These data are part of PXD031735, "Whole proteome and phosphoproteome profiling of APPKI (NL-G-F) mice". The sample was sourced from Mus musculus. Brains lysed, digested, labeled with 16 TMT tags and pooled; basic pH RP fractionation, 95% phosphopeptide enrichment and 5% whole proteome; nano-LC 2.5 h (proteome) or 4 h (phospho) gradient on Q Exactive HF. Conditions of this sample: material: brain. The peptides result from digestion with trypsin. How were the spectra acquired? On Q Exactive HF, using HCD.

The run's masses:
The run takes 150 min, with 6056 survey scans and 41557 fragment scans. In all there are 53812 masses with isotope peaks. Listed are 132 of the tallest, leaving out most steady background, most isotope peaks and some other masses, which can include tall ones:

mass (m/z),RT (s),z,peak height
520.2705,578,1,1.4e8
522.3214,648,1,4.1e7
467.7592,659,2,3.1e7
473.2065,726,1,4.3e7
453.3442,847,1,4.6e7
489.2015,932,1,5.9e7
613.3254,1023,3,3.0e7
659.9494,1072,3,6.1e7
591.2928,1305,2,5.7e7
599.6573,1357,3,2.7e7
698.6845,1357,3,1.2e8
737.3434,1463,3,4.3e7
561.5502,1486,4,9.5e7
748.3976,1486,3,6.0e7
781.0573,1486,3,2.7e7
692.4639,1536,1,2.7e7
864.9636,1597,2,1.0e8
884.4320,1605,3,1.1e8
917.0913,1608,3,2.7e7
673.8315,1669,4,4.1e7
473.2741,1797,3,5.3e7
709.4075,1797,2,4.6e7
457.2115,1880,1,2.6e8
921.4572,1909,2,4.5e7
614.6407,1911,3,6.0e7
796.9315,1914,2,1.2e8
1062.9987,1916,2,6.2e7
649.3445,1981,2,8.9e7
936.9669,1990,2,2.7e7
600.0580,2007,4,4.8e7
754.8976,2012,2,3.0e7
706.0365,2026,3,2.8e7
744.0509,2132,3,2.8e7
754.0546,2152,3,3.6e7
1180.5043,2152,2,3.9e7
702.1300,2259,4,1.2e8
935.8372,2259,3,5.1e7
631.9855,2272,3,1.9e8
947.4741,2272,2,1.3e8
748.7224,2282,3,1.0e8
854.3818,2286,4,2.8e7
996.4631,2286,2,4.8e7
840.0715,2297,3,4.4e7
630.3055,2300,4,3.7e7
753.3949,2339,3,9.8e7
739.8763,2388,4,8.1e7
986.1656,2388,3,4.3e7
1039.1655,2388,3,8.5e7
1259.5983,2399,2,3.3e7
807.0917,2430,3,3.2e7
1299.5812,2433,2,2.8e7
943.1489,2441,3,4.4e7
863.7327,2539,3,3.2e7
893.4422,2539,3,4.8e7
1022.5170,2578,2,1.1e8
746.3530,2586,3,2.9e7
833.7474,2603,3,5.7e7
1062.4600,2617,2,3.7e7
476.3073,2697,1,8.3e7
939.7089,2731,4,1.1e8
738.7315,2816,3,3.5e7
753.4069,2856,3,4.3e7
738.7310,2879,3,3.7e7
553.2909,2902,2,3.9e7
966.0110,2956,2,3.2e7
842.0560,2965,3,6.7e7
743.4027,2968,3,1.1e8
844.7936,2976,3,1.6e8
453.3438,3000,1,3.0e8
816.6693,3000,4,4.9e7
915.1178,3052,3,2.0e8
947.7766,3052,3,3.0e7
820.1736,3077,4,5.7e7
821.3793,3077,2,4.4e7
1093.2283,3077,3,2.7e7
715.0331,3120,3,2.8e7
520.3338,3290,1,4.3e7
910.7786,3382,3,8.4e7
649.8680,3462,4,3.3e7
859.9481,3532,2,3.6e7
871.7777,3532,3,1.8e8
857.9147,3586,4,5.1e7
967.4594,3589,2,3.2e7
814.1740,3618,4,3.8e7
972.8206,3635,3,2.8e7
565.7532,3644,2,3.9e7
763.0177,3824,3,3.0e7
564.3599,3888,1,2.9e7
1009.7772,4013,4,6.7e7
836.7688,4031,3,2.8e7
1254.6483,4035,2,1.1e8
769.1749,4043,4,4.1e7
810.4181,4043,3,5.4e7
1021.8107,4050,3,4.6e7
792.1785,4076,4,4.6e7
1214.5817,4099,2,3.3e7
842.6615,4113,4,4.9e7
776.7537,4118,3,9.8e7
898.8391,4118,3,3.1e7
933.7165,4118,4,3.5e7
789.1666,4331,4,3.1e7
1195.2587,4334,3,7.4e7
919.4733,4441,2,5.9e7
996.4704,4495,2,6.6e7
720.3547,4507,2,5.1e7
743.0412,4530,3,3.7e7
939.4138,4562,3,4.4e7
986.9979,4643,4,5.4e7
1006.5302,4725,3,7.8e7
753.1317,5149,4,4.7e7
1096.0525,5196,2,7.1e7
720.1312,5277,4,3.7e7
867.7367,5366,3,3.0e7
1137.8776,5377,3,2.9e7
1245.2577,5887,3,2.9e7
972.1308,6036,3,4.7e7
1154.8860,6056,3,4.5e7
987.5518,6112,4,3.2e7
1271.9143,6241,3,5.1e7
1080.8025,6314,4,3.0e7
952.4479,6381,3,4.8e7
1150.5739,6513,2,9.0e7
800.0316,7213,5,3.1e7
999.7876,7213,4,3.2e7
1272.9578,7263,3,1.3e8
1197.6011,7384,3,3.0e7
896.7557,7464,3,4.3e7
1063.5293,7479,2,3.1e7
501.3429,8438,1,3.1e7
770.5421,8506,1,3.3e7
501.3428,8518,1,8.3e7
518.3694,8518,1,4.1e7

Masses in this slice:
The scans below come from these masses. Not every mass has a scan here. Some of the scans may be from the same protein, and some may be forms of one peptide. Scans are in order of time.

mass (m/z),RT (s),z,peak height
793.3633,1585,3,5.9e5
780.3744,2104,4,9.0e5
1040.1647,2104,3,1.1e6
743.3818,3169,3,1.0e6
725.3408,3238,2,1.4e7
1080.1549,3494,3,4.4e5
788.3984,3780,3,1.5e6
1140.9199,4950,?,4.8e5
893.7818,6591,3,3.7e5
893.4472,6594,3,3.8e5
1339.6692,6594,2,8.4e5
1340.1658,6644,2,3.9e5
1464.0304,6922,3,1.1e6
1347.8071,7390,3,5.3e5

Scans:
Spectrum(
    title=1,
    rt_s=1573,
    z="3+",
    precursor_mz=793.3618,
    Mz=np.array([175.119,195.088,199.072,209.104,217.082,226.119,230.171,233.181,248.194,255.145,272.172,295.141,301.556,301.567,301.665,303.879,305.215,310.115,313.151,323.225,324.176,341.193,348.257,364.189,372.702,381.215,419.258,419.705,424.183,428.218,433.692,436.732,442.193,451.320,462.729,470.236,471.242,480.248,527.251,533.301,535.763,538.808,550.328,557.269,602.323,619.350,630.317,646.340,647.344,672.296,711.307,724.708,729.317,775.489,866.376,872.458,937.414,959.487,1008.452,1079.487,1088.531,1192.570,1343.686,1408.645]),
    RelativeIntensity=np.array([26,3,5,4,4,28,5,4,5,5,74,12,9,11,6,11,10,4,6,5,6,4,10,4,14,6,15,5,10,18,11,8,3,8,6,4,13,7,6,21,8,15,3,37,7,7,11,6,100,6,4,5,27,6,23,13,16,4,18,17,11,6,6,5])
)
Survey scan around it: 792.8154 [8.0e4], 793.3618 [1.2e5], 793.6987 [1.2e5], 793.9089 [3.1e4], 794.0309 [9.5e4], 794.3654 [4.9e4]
Rank 1: (+304.21)-NNNPQSELAAAHGDSES(+79.97)PR (confident, 98%)
Ion assignments: [(175.119, "y1"), (195.088, "internal HG"), (199.072, "internal SE-H2O"), (209.104, "internal AH"), (217.082, "internal SE"), (226.119, "internal PQ"), (255.145, "y2-NH3"), (272.172, "y2"), (295.141, "internal PQS-H2O"), (305.215, "cleaved tag"), (310.115, "internal HGD"), (313.151, "internal PQS"), (341.193, "y3-H3PO4"), (419.258, "b1"), (433.692, "y8-H3PO4^2+"), (442.193, "internal PQSE"), (470.236, "y4-H3PO4"), (533.301, "b2"), (557.269, "y5-H3PO4"), (619.350, "a3"), (630.317, "b3-NH3"), (647.344, "b3"), (672.296, "y6-H3PO4"), (729.317, "y7-H3PO4"), (866.376, "y16^2+"), (872.458, "b5"), (937.414, "y9-H3PO4"), (959.487, "b6"), (1008.452, "y10-H3PO4"), (1079.487, "y11-H3PO4"), (1088.531, "b7"), (1192.570, "y12-H3PO4"), (1343.686, "b10"), (1408.645, "y14-H3PO4")]

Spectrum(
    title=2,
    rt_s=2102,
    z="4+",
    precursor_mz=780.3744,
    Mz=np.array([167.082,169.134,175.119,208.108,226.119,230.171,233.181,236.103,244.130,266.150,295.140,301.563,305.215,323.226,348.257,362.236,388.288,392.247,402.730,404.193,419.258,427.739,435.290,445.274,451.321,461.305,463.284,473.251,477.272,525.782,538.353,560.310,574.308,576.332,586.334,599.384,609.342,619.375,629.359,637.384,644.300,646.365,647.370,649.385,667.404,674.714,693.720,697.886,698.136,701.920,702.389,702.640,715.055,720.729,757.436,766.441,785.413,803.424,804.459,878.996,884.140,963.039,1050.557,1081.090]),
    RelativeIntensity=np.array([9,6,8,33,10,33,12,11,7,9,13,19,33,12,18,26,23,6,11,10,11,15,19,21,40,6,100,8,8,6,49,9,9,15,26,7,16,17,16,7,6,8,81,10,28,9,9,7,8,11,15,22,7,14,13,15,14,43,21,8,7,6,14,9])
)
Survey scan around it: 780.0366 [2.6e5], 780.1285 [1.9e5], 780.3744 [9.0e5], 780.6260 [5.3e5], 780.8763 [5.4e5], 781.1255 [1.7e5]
Rank 1: (+304.21)-GTPSSS(+79.97)PVS(+79.97)PQES(+79.97)PK(+304.21)HESK(+304.21) (probable, 90%); (+304.21)-GTPSS(+79.97)SPVS(+79.97)PQES(+79.97)PK(+304.21)HESK(+304.21) (unlikely, 5%)
Ion assignments for the leading candidate: [(226.119, "internal PQ"), (305.215, "cleaved tag"), (362.236, "b1"), (402.730, "y4^2+"), (435.290, "a2"), (445.274, "y6^3+"), (451.321, "y1"), (463.284, "b2"), (538.353, "y2"), (619.375, "a4"), (629.359, "b4-H2O"), (647.370, "b4"), (649.385, "y3-H2O"), (701.920, "y7-H3PO4^2+"), (766.441, "y8-H3PO4^2+"), (803.424, "b6-H3PO4"), (804.459, "y4"), (878.996, "y10-H3PO4^2+")]

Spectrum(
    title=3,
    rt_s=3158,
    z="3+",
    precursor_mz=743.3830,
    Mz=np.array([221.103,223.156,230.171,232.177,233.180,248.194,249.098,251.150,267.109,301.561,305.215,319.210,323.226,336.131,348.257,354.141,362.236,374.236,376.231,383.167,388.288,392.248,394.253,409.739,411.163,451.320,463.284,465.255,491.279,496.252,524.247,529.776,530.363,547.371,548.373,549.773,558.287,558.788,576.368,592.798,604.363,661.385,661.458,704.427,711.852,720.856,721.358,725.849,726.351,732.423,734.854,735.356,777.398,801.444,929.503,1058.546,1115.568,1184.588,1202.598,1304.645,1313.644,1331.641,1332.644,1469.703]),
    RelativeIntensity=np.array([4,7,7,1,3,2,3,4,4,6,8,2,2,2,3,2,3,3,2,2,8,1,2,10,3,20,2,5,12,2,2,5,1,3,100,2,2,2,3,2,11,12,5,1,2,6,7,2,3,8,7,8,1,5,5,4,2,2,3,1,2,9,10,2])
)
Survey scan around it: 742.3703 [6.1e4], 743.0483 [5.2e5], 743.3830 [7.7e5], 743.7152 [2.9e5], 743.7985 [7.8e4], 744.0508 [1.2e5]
Rank 1: (+304.21)-GELGAS(+79.97)QEGSEHIPK(+304.21) at M+1 (confident, 99%)
Ion assignments: [(223.156, "internal HI-CO"), (249.098, "internal EH-H2O"), (251.150, "internal HI"), (267.109, "internal EH"), (305.215, "cleaved tag"), (336.131, "internal SEH-H2O"), (354.141, "internal SEH"), (362.236, "b1"), (411.163, "internal GSEH"), (451.320, "y1"), (463.284, "a2"), (491.279, "b2"), (530.363, "y2-H2O"), (548.373, "y2"), (576.368, "a3"), (604.363, "b3"), (661.385, "b4"), (661.458, "y3"), (704.427, "a5"), (732.423, "b5"), (734.854, "b12-H3PO4^2+"), (735.356, "b12-H3PO4^2+ 13C"), (801.444, "b6-H3PO4"), (929.503, "b7-H3PO4"), (1058.546, "b8-H3PO4"), (1115.568, "b9-H3PO4"), (1202.598, "b10-H3PO4"), (1331.641, "b11-H3PO4"), (1332.644, "b11-H3PO4 13C")]

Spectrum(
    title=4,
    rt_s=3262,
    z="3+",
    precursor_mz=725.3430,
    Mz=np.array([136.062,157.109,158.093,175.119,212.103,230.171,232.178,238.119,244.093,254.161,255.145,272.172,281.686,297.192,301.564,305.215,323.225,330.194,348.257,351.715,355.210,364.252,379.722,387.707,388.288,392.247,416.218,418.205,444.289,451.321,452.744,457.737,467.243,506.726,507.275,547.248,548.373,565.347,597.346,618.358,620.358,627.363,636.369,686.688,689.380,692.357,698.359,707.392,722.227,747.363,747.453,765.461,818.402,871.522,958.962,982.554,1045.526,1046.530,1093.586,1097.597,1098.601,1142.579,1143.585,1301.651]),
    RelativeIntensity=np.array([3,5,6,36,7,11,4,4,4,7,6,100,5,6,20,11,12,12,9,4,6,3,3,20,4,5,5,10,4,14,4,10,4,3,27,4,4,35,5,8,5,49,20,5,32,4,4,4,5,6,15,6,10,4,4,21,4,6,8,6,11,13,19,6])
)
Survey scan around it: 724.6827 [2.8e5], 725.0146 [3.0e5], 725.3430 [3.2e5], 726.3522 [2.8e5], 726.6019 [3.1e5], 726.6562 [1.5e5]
Rank 1: (+304.21)-RES(+79.97)DGTPGGLASLENER at M+2 (likely, 75%); something else (unlikely, 25%)
Ion assignments: [(157.109, "y1-H2O"), (158.093, "y1-NH3"), (175.119, "y1"), (212.103, "internal PGG"), (305.215, "cleaved tag"), (330.194, "b3-H3PO4^2+"), (387.707, "b4-H3PO4^2+"), (416.218, "b5-H3PO4^2+"), (418.205, "y3"), (457.737, "y8-NH3^2+"), (506.726, "b6-H2O^2+"), (547.248, "y4"), (747.363, "y6"), (818.402, "y7"), (1045.526, "y10"), (1046.530, "y10 13C"), (1142.579, "y11"), (1143.585, "y11 13C")]

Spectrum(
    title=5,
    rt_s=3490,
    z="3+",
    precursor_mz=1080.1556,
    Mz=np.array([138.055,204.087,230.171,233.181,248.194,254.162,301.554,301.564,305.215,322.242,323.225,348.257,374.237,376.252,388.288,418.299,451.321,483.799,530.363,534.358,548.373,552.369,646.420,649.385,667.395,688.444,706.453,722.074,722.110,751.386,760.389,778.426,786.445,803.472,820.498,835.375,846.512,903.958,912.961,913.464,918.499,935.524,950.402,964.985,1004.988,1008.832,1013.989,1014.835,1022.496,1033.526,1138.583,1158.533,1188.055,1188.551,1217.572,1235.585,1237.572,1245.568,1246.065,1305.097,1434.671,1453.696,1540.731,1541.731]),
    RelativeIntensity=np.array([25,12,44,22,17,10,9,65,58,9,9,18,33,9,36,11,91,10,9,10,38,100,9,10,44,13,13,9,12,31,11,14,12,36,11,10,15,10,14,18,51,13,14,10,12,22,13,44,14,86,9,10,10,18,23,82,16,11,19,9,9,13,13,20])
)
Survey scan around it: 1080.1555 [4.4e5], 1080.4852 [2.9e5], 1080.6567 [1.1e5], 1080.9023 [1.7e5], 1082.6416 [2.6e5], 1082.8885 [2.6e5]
Rank 1: (+304.21)-LNRDDDSDVHS(+79.97)PRYSFS(+79.97)DDTK(+304.21) at M+1 (likely, 70%); (+304.21)-LNRDDDSDVHS(+79.97)PRYS(+79.97)FSDDTK(+304.21) at M+1 (unlikely, 15%); (+304.21)-LNRDDDS(+79.97)DVHSPRYSFS(+79.97)DDTK(+304.21) at M+1 (unlikely, 5%)
Ion assignments for the leading candidate: [(254.162, "internal PR"), (305.215, "cleaved tag"), (418.299, "b1"), (451.321, "y1"), (534.358, "y2-H2O"), (552.369, "y2"), (649.385, "y3-H2O"), (667.395, "y3"), (688.444, "b3"), (751.386, "y10-H3PO4^2+"), (786.445, "b4-NH3"), (803.472, "b4"), (918.499, "b5"), (1022.496, "b15-H3PO4^2+"), (1033.526, "b6"), (1217.572, "b8-H2O"), (1235.585, "b8"), (1453.696, "b10-H2O"), (1540.731, "b11-H3PO4"), (1541.731, "b11-H3PO4 13C")]

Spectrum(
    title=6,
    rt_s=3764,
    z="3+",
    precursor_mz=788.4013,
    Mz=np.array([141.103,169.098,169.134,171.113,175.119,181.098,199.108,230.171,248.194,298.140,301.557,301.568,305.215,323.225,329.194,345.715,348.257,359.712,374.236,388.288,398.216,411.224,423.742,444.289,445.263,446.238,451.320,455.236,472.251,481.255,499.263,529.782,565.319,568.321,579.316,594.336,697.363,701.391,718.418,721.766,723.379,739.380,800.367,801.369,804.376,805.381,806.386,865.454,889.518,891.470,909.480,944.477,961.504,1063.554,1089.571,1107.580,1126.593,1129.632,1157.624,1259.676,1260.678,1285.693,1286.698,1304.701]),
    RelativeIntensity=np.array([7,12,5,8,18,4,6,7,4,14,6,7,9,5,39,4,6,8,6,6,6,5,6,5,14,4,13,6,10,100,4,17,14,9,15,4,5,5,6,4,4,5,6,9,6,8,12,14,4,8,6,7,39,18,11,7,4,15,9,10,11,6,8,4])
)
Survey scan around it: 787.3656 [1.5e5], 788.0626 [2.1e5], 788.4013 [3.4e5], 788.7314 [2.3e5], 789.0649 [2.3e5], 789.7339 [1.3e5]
Rank 1: (+304.21)-RAGEQDPVPTPAELTS(+79.97)PGR at M+1 (probable, 90%)
Ion assignments: [(141.103, "internal PA-CO"), (169.098, "internal PA"), (171.113, "internal PT-CO"), (175.119, "y1"), (181.098, "internal PT-H2O"), (199.108, "internal PT"), (298.140, "internal PAE"), (305.215, "cleaved tag"), (329.194, "y3"), (359.712, "b4^2+"), (398.216, "y4-H3PO4"), (411.224, "internal PAEL"), (423.742, "b5^2+"), (472.251, "b6-H2O^2+"), (481.255, "b6^2+"), (499.263, "y5-H3PO4"), (529.782, "b7^2+"), (579.316, "b8^2+"), (701.391, "b4-NH3"), (718.418, "b4"), (909.480, "y9-H3PO4"), (944.477, "b6-NH3"), (961.504, "b6"), (1107.580, "y11-H3PO4"), (1129.632, "a8"), (1157.624, "b8")]

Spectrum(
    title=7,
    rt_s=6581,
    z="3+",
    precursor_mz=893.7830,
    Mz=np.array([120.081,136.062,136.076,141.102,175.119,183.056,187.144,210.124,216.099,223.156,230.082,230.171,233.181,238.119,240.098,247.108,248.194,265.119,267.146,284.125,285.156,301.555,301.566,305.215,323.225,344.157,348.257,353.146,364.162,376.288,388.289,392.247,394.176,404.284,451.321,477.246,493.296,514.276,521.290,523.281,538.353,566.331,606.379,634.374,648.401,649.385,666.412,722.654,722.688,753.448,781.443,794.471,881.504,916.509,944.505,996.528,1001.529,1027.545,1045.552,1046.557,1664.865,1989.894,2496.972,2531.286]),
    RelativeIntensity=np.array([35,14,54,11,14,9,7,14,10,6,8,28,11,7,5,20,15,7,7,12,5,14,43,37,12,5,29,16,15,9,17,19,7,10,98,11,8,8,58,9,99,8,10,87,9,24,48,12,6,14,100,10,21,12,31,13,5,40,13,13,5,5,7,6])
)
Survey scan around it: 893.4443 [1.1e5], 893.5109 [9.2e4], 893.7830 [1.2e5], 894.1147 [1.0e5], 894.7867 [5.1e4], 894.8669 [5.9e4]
Rank 1: (+304.21)-SELFYTLNGS(+79.97)SVDSQQSK(+304.21) at M+1 (possible, 50%); (+304.21)-SELFYTLNGSS(+79.97)VDSQQSK(+304.21) at M+1 (possible, 40%)
Ion assignments for the leading candidate: [(120.081, "imm F"), (136.076, "imm Y"), (216.099, "internal SQ"), (247.108, "internal YT-H2O"), (265.119, "internal YT"), (285.156, "internal LNG"), (305.215, "cleaved tag"), (344.157, "internal SQQ"), (392.247, "b1"), (451.321, "y1"), (493.296, "a2"), (521.290, "b2"), (538.353, "y2"), (606.379, "a3"), (634.374, "b3"), (648.401, "y3-H2O"), (649.385, "y3-NH3"), (666.412, "y3"), (753.448, "a4"), (781.443, "b4"), (794.471, "y4"), (881.504, "y5"), (916.509, "a5"), (944.505, "b5"), (996.528, "y6"), (1027.545, "b6-H2O"), (1045.552, "b6"), (1046.557, "b6 13C")]

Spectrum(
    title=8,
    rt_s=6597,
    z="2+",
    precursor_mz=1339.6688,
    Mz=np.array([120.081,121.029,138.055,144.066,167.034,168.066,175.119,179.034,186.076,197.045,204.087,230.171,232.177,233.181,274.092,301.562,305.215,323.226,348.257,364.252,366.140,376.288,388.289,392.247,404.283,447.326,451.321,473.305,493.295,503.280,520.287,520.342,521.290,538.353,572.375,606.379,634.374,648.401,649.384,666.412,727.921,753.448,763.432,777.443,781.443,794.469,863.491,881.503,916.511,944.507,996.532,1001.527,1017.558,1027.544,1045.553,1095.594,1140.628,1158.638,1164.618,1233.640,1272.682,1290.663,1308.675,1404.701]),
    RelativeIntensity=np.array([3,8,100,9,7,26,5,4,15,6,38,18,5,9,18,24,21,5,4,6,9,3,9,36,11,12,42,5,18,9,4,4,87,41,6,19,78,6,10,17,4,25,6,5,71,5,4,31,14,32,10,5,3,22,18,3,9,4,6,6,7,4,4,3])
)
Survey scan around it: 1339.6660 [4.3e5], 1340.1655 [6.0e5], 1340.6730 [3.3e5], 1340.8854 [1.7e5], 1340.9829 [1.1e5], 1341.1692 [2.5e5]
Rank 1: (+304.21)-SELFYTLNGSS(+79.97)VDSQQSK(+304.21) (likely, 80%); (+304.21)-SELFYTLNGS(+79.97)SVDSQQSK(+304.21) (unlikely, 15%)
Ion assignments for the leading candidate: [(120.081, "imm F"), (305.215, "cleaved tag"), (364.252, "a1"), (392.247, "b1"), (451.321, "y1"), (493.295, "a2"), (503.280, "b2-H2O"), (520.342, "y2-H2O"), (521.290, "b2"), (538.353, "y2"), (606.379, "a3"), (634.374, "b3"), (648.401, "y3-H2O"), (649.384, "y3-NH3"), (666.412, "y3"), (753.448, "a4"), (763.432, "b4-H2O"), (777.443, "y4-NH3"), (781.443, "b4"), (794.469, "y4"), (863.491, "y5-H2O"), (881.503, "y5"), (916.511, "a5"), (944.507, "b5"), (996.532, "y6"), (1017.558, "a6"), (1027.544, "b6-H2O"), (1045.553, "b6"), (1095.594, "y7"), (1140.628, "b7-H2O"), (1158.638, "b7"), (1164.618, "y8-H3PO4"), (1272.682, "b8"), (1308.675, "y10-H3PO4")]

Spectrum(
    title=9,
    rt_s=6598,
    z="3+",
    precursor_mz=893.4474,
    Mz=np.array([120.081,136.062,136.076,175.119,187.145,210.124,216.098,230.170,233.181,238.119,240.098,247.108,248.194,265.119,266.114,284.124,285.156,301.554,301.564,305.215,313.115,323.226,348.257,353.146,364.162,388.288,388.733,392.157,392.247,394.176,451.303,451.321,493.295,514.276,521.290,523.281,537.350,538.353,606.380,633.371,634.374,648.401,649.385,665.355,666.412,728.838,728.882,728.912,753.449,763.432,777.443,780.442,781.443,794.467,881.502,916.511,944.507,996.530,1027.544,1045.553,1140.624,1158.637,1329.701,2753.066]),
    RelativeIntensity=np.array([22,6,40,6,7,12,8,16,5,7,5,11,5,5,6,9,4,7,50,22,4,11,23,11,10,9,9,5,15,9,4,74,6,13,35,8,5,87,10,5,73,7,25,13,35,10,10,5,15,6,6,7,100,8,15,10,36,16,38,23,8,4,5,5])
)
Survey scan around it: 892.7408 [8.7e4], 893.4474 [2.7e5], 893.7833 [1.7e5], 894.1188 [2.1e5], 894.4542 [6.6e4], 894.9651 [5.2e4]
Rank 1: (+304.21)-SELFYTLNGSS(+79.97)VDSQQSK(+304.21) (possible, 60%); (+304.21)-SELFYTLNGS(+79.97)SVDSQQSK(+304.21) (unlikely, 35%)
Ion assignments for the leading candidate: [(120.081, "imm F"), (136.076, "imm Y"), (216.098, "internal SQ"), (247.108, "internal YT-H2O"), (265.119, "internal YT"), (285.156, "internal LNG"), (305.215, "cleaved tag"), (388.733, "y4-H2O^2+"), (392.247, "b1"), (451.321, "y1"), (493.295, "a2"), (521.290, "b2"), (538.353, "y2"), (606.380, "a3"), (634.374, "b3"), (648.401, "y3-H2O"), (649.385, "y3-NH3"), (666.412, "y3"), (753.449, "a4"), (763.432, "b4-H2O"), (777.443, "y4-NH3"), (781.443, "b4"), (794.467, "y4"), (881.502, "y5"), (916.511, "a5"), (944.507, "b5"), (996.530, "y6"), (1027.544, "b6-H2O"), (1045.553, "b6"), (1140.624, "b7-H2O"), (1158.637, "b7"), (1329.701, "b9")]

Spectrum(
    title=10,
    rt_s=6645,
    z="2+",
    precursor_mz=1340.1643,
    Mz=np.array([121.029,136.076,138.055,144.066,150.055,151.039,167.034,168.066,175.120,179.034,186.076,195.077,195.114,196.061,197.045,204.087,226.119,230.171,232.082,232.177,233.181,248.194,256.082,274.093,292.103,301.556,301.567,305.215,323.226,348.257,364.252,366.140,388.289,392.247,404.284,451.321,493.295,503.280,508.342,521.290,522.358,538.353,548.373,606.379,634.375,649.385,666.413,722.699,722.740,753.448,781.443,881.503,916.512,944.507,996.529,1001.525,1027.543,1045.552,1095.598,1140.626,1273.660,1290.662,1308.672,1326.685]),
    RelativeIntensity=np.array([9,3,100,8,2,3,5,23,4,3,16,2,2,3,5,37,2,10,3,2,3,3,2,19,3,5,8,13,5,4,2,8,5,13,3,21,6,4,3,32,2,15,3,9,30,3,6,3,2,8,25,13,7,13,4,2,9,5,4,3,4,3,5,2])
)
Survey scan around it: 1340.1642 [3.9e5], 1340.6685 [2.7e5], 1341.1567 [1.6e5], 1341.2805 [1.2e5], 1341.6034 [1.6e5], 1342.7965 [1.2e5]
Rank 1: (+304.21)-SELFYTLNGS(+79.97)SVDSQQSK(+304.21) at M+1 (possible, 45%); (+304.21)-SELFYTLNGSS(+79.97)VDSQQSK(+304.21) at M+1 (possible, 45%); (+304.21)-SELFYT(+79.97)LNGSSVDSQQSK(+304.21) at M+1 (unlikely, 10%)
Ion assignments for the leading candidate: [(136.076, "imm Y"), (305.215, "cleaved tag"), (364.252, "a1"), (392.247, "b1"), (451.321, "y1"), (493.295, "a2"), (503.280, "b2-H2O"), (521.290, "b2"), (538.353, "y2"), (606.379, "a3"), (634.375, "b3"), (649.385, "y3-NH3"), (666.413, "y3"), (753.448, "a4"), (781.443, "b4"), (881.503, "y5"), (916.512, "a5"), (944.507, "b5"), (996.529, "y6"), (1027.543, "b6-H2O"), (1045.552, "b6"), (1095.598, "y7"), (1140.626, "b7-H2O"), (1308.672, "y10-H3PO4")]

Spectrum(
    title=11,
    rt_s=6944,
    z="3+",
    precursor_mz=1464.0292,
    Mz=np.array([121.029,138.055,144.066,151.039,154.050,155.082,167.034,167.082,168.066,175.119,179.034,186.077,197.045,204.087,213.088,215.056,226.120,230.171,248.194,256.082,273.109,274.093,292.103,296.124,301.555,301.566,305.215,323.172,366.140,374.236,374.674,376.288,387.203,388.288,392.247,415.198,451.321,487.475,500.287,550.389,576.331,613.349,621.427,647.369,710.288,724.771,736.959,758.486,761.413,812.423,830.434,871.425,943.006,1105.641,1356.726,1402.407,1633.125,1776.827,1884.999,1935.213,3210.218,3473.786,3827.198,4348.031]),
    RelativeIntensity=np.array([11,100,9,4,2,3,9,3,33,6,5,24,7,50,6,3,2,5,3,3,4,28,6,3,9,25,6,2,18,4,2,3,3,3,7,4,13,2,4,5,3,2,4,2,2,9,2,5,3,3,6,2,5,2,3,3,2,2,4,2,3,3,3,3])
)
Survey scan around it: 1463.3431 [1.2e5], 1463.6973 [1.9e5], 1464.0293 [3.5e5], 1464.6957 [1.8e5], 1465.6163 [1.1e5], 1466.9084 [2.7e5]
Rank 1: (+304.21)-SPSANS(+79.97)PQSSAVS(+79.97)PTPDITSEPPGYIYSSNFHAVK(+304.21) at M+2 (unlikely, 30%); (+304.21)-SPSANS(+79.97)PQSSAVSPT(+79.97)PDITSEPPGYIYSSNFHAVK(+304.21) at M+2 (unlikely, 15%); (+304.21)-SPSANS(+79.97)PQSSAVSPTPDITS(+79.97)EPPGYIYSSNFHAVK(+304.21) at M+2 (unlikely, 10%); (+304.21)-SPSANS(+79.97)PQS(+79.97)SAVSPTPDITSEPPGYIYSSNFHAVK(+304.21) at M+2 (unlikely, 5%); something else (possible, 40%)
Ion assignments for the leading candidate: [(305.215, "cleaved tag"), (392.247, "b1"), (451.321, "y1"), (550.389, "y2"), (576.331, "b3"), (621.427, "y3"), (647.369, "b4"), (758.486, "y4"), (761.413, "b5"), (830.434, "b6-H3PO4"), (1356.726, "y9")]

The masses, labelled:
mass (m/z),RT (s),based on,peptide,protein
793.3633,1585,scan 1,(+304.21)-NNNPQSELAAAHGDSES(+79.97)PR,Sorbs1
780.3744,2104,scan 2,(+304.21)-GTPSSS(+79.97)PVS(+79.97)PQES(+79.97)PK(+304.21)HESK(+304.21) (site uncertain),Sorbs1
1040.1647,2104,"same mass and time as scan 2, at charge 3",(+304.21)-GTPSSS(+79.97)PVS(+79.97)PQES(+79.97)PK(+304.21)HESK(+304.21) (site uncertain),Sorbs1
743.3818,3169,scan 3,(+304.21)-GELGAS(+79.97)QEGSEHIPK(+304.21) at M+1,Sorbs1
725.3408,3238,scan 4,(+304.21)-RES(+79.97)DGTPGGLASLENER at M+2 (uncertain),"Sorbs1, if the peptide is right"
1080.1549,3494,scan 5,(+304.21)-LNRDDDSDVHS(+79.97)PRYSFS(+79.97)DDTK(+304.21) at M+1 (site uncertain),Sorbs1
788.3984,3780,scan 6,(+304.21)-RAGEQDPVPTPAELTS(+79.97)PGR at M+1,Sorbs1
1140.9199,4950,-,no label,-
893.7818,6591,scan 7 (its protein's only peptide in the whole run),(+304.21)-SELFYTLNGS(+79.97)SVDSQQSK(+304.21) at M+1 (site uncertain),Cyld (rests on one peptide)
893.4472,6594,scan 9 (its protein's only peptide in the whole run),(+304.21)-SELFYTLNGSS(+79.97)VDSQQSK(+304.21) (site uncertain),Cyld (rests on one peptide)
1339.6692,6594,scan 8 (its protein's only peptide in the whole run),(+304.21)-SELFYTLNGSS(+79.97)VDSQQSK(+304.21) (site uncertain),Cyld (rests on one peptide)
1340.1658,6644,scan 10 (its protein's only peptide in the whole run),(+304.21)-SELFYTLNGS(+79.97)SVDSQQSK(+304.21) at M+1 (site uncertain),Cyld (rests on one peptide)
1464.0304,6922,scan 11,(+304.21)-SPSANS(+79.97)PQSSAVS(+79.97)PTPDITSEPPGYIYSSNFHAVK(+304.21) at M+2 (only a guess),"Sorbs1, if the peptide is right"
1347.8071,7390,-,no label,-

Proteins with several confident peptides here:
- Scans 1, 2, 3, 5 and 6: 5 peptides of Sorbin and SH3 domain-containing protein 1 (Sorbs1, Q62417). These scans cover residues 50-68, 170-188, 240-260, 661-675 and 953-971 of its 1290 residues. Scans 4 and 11 may belong here too.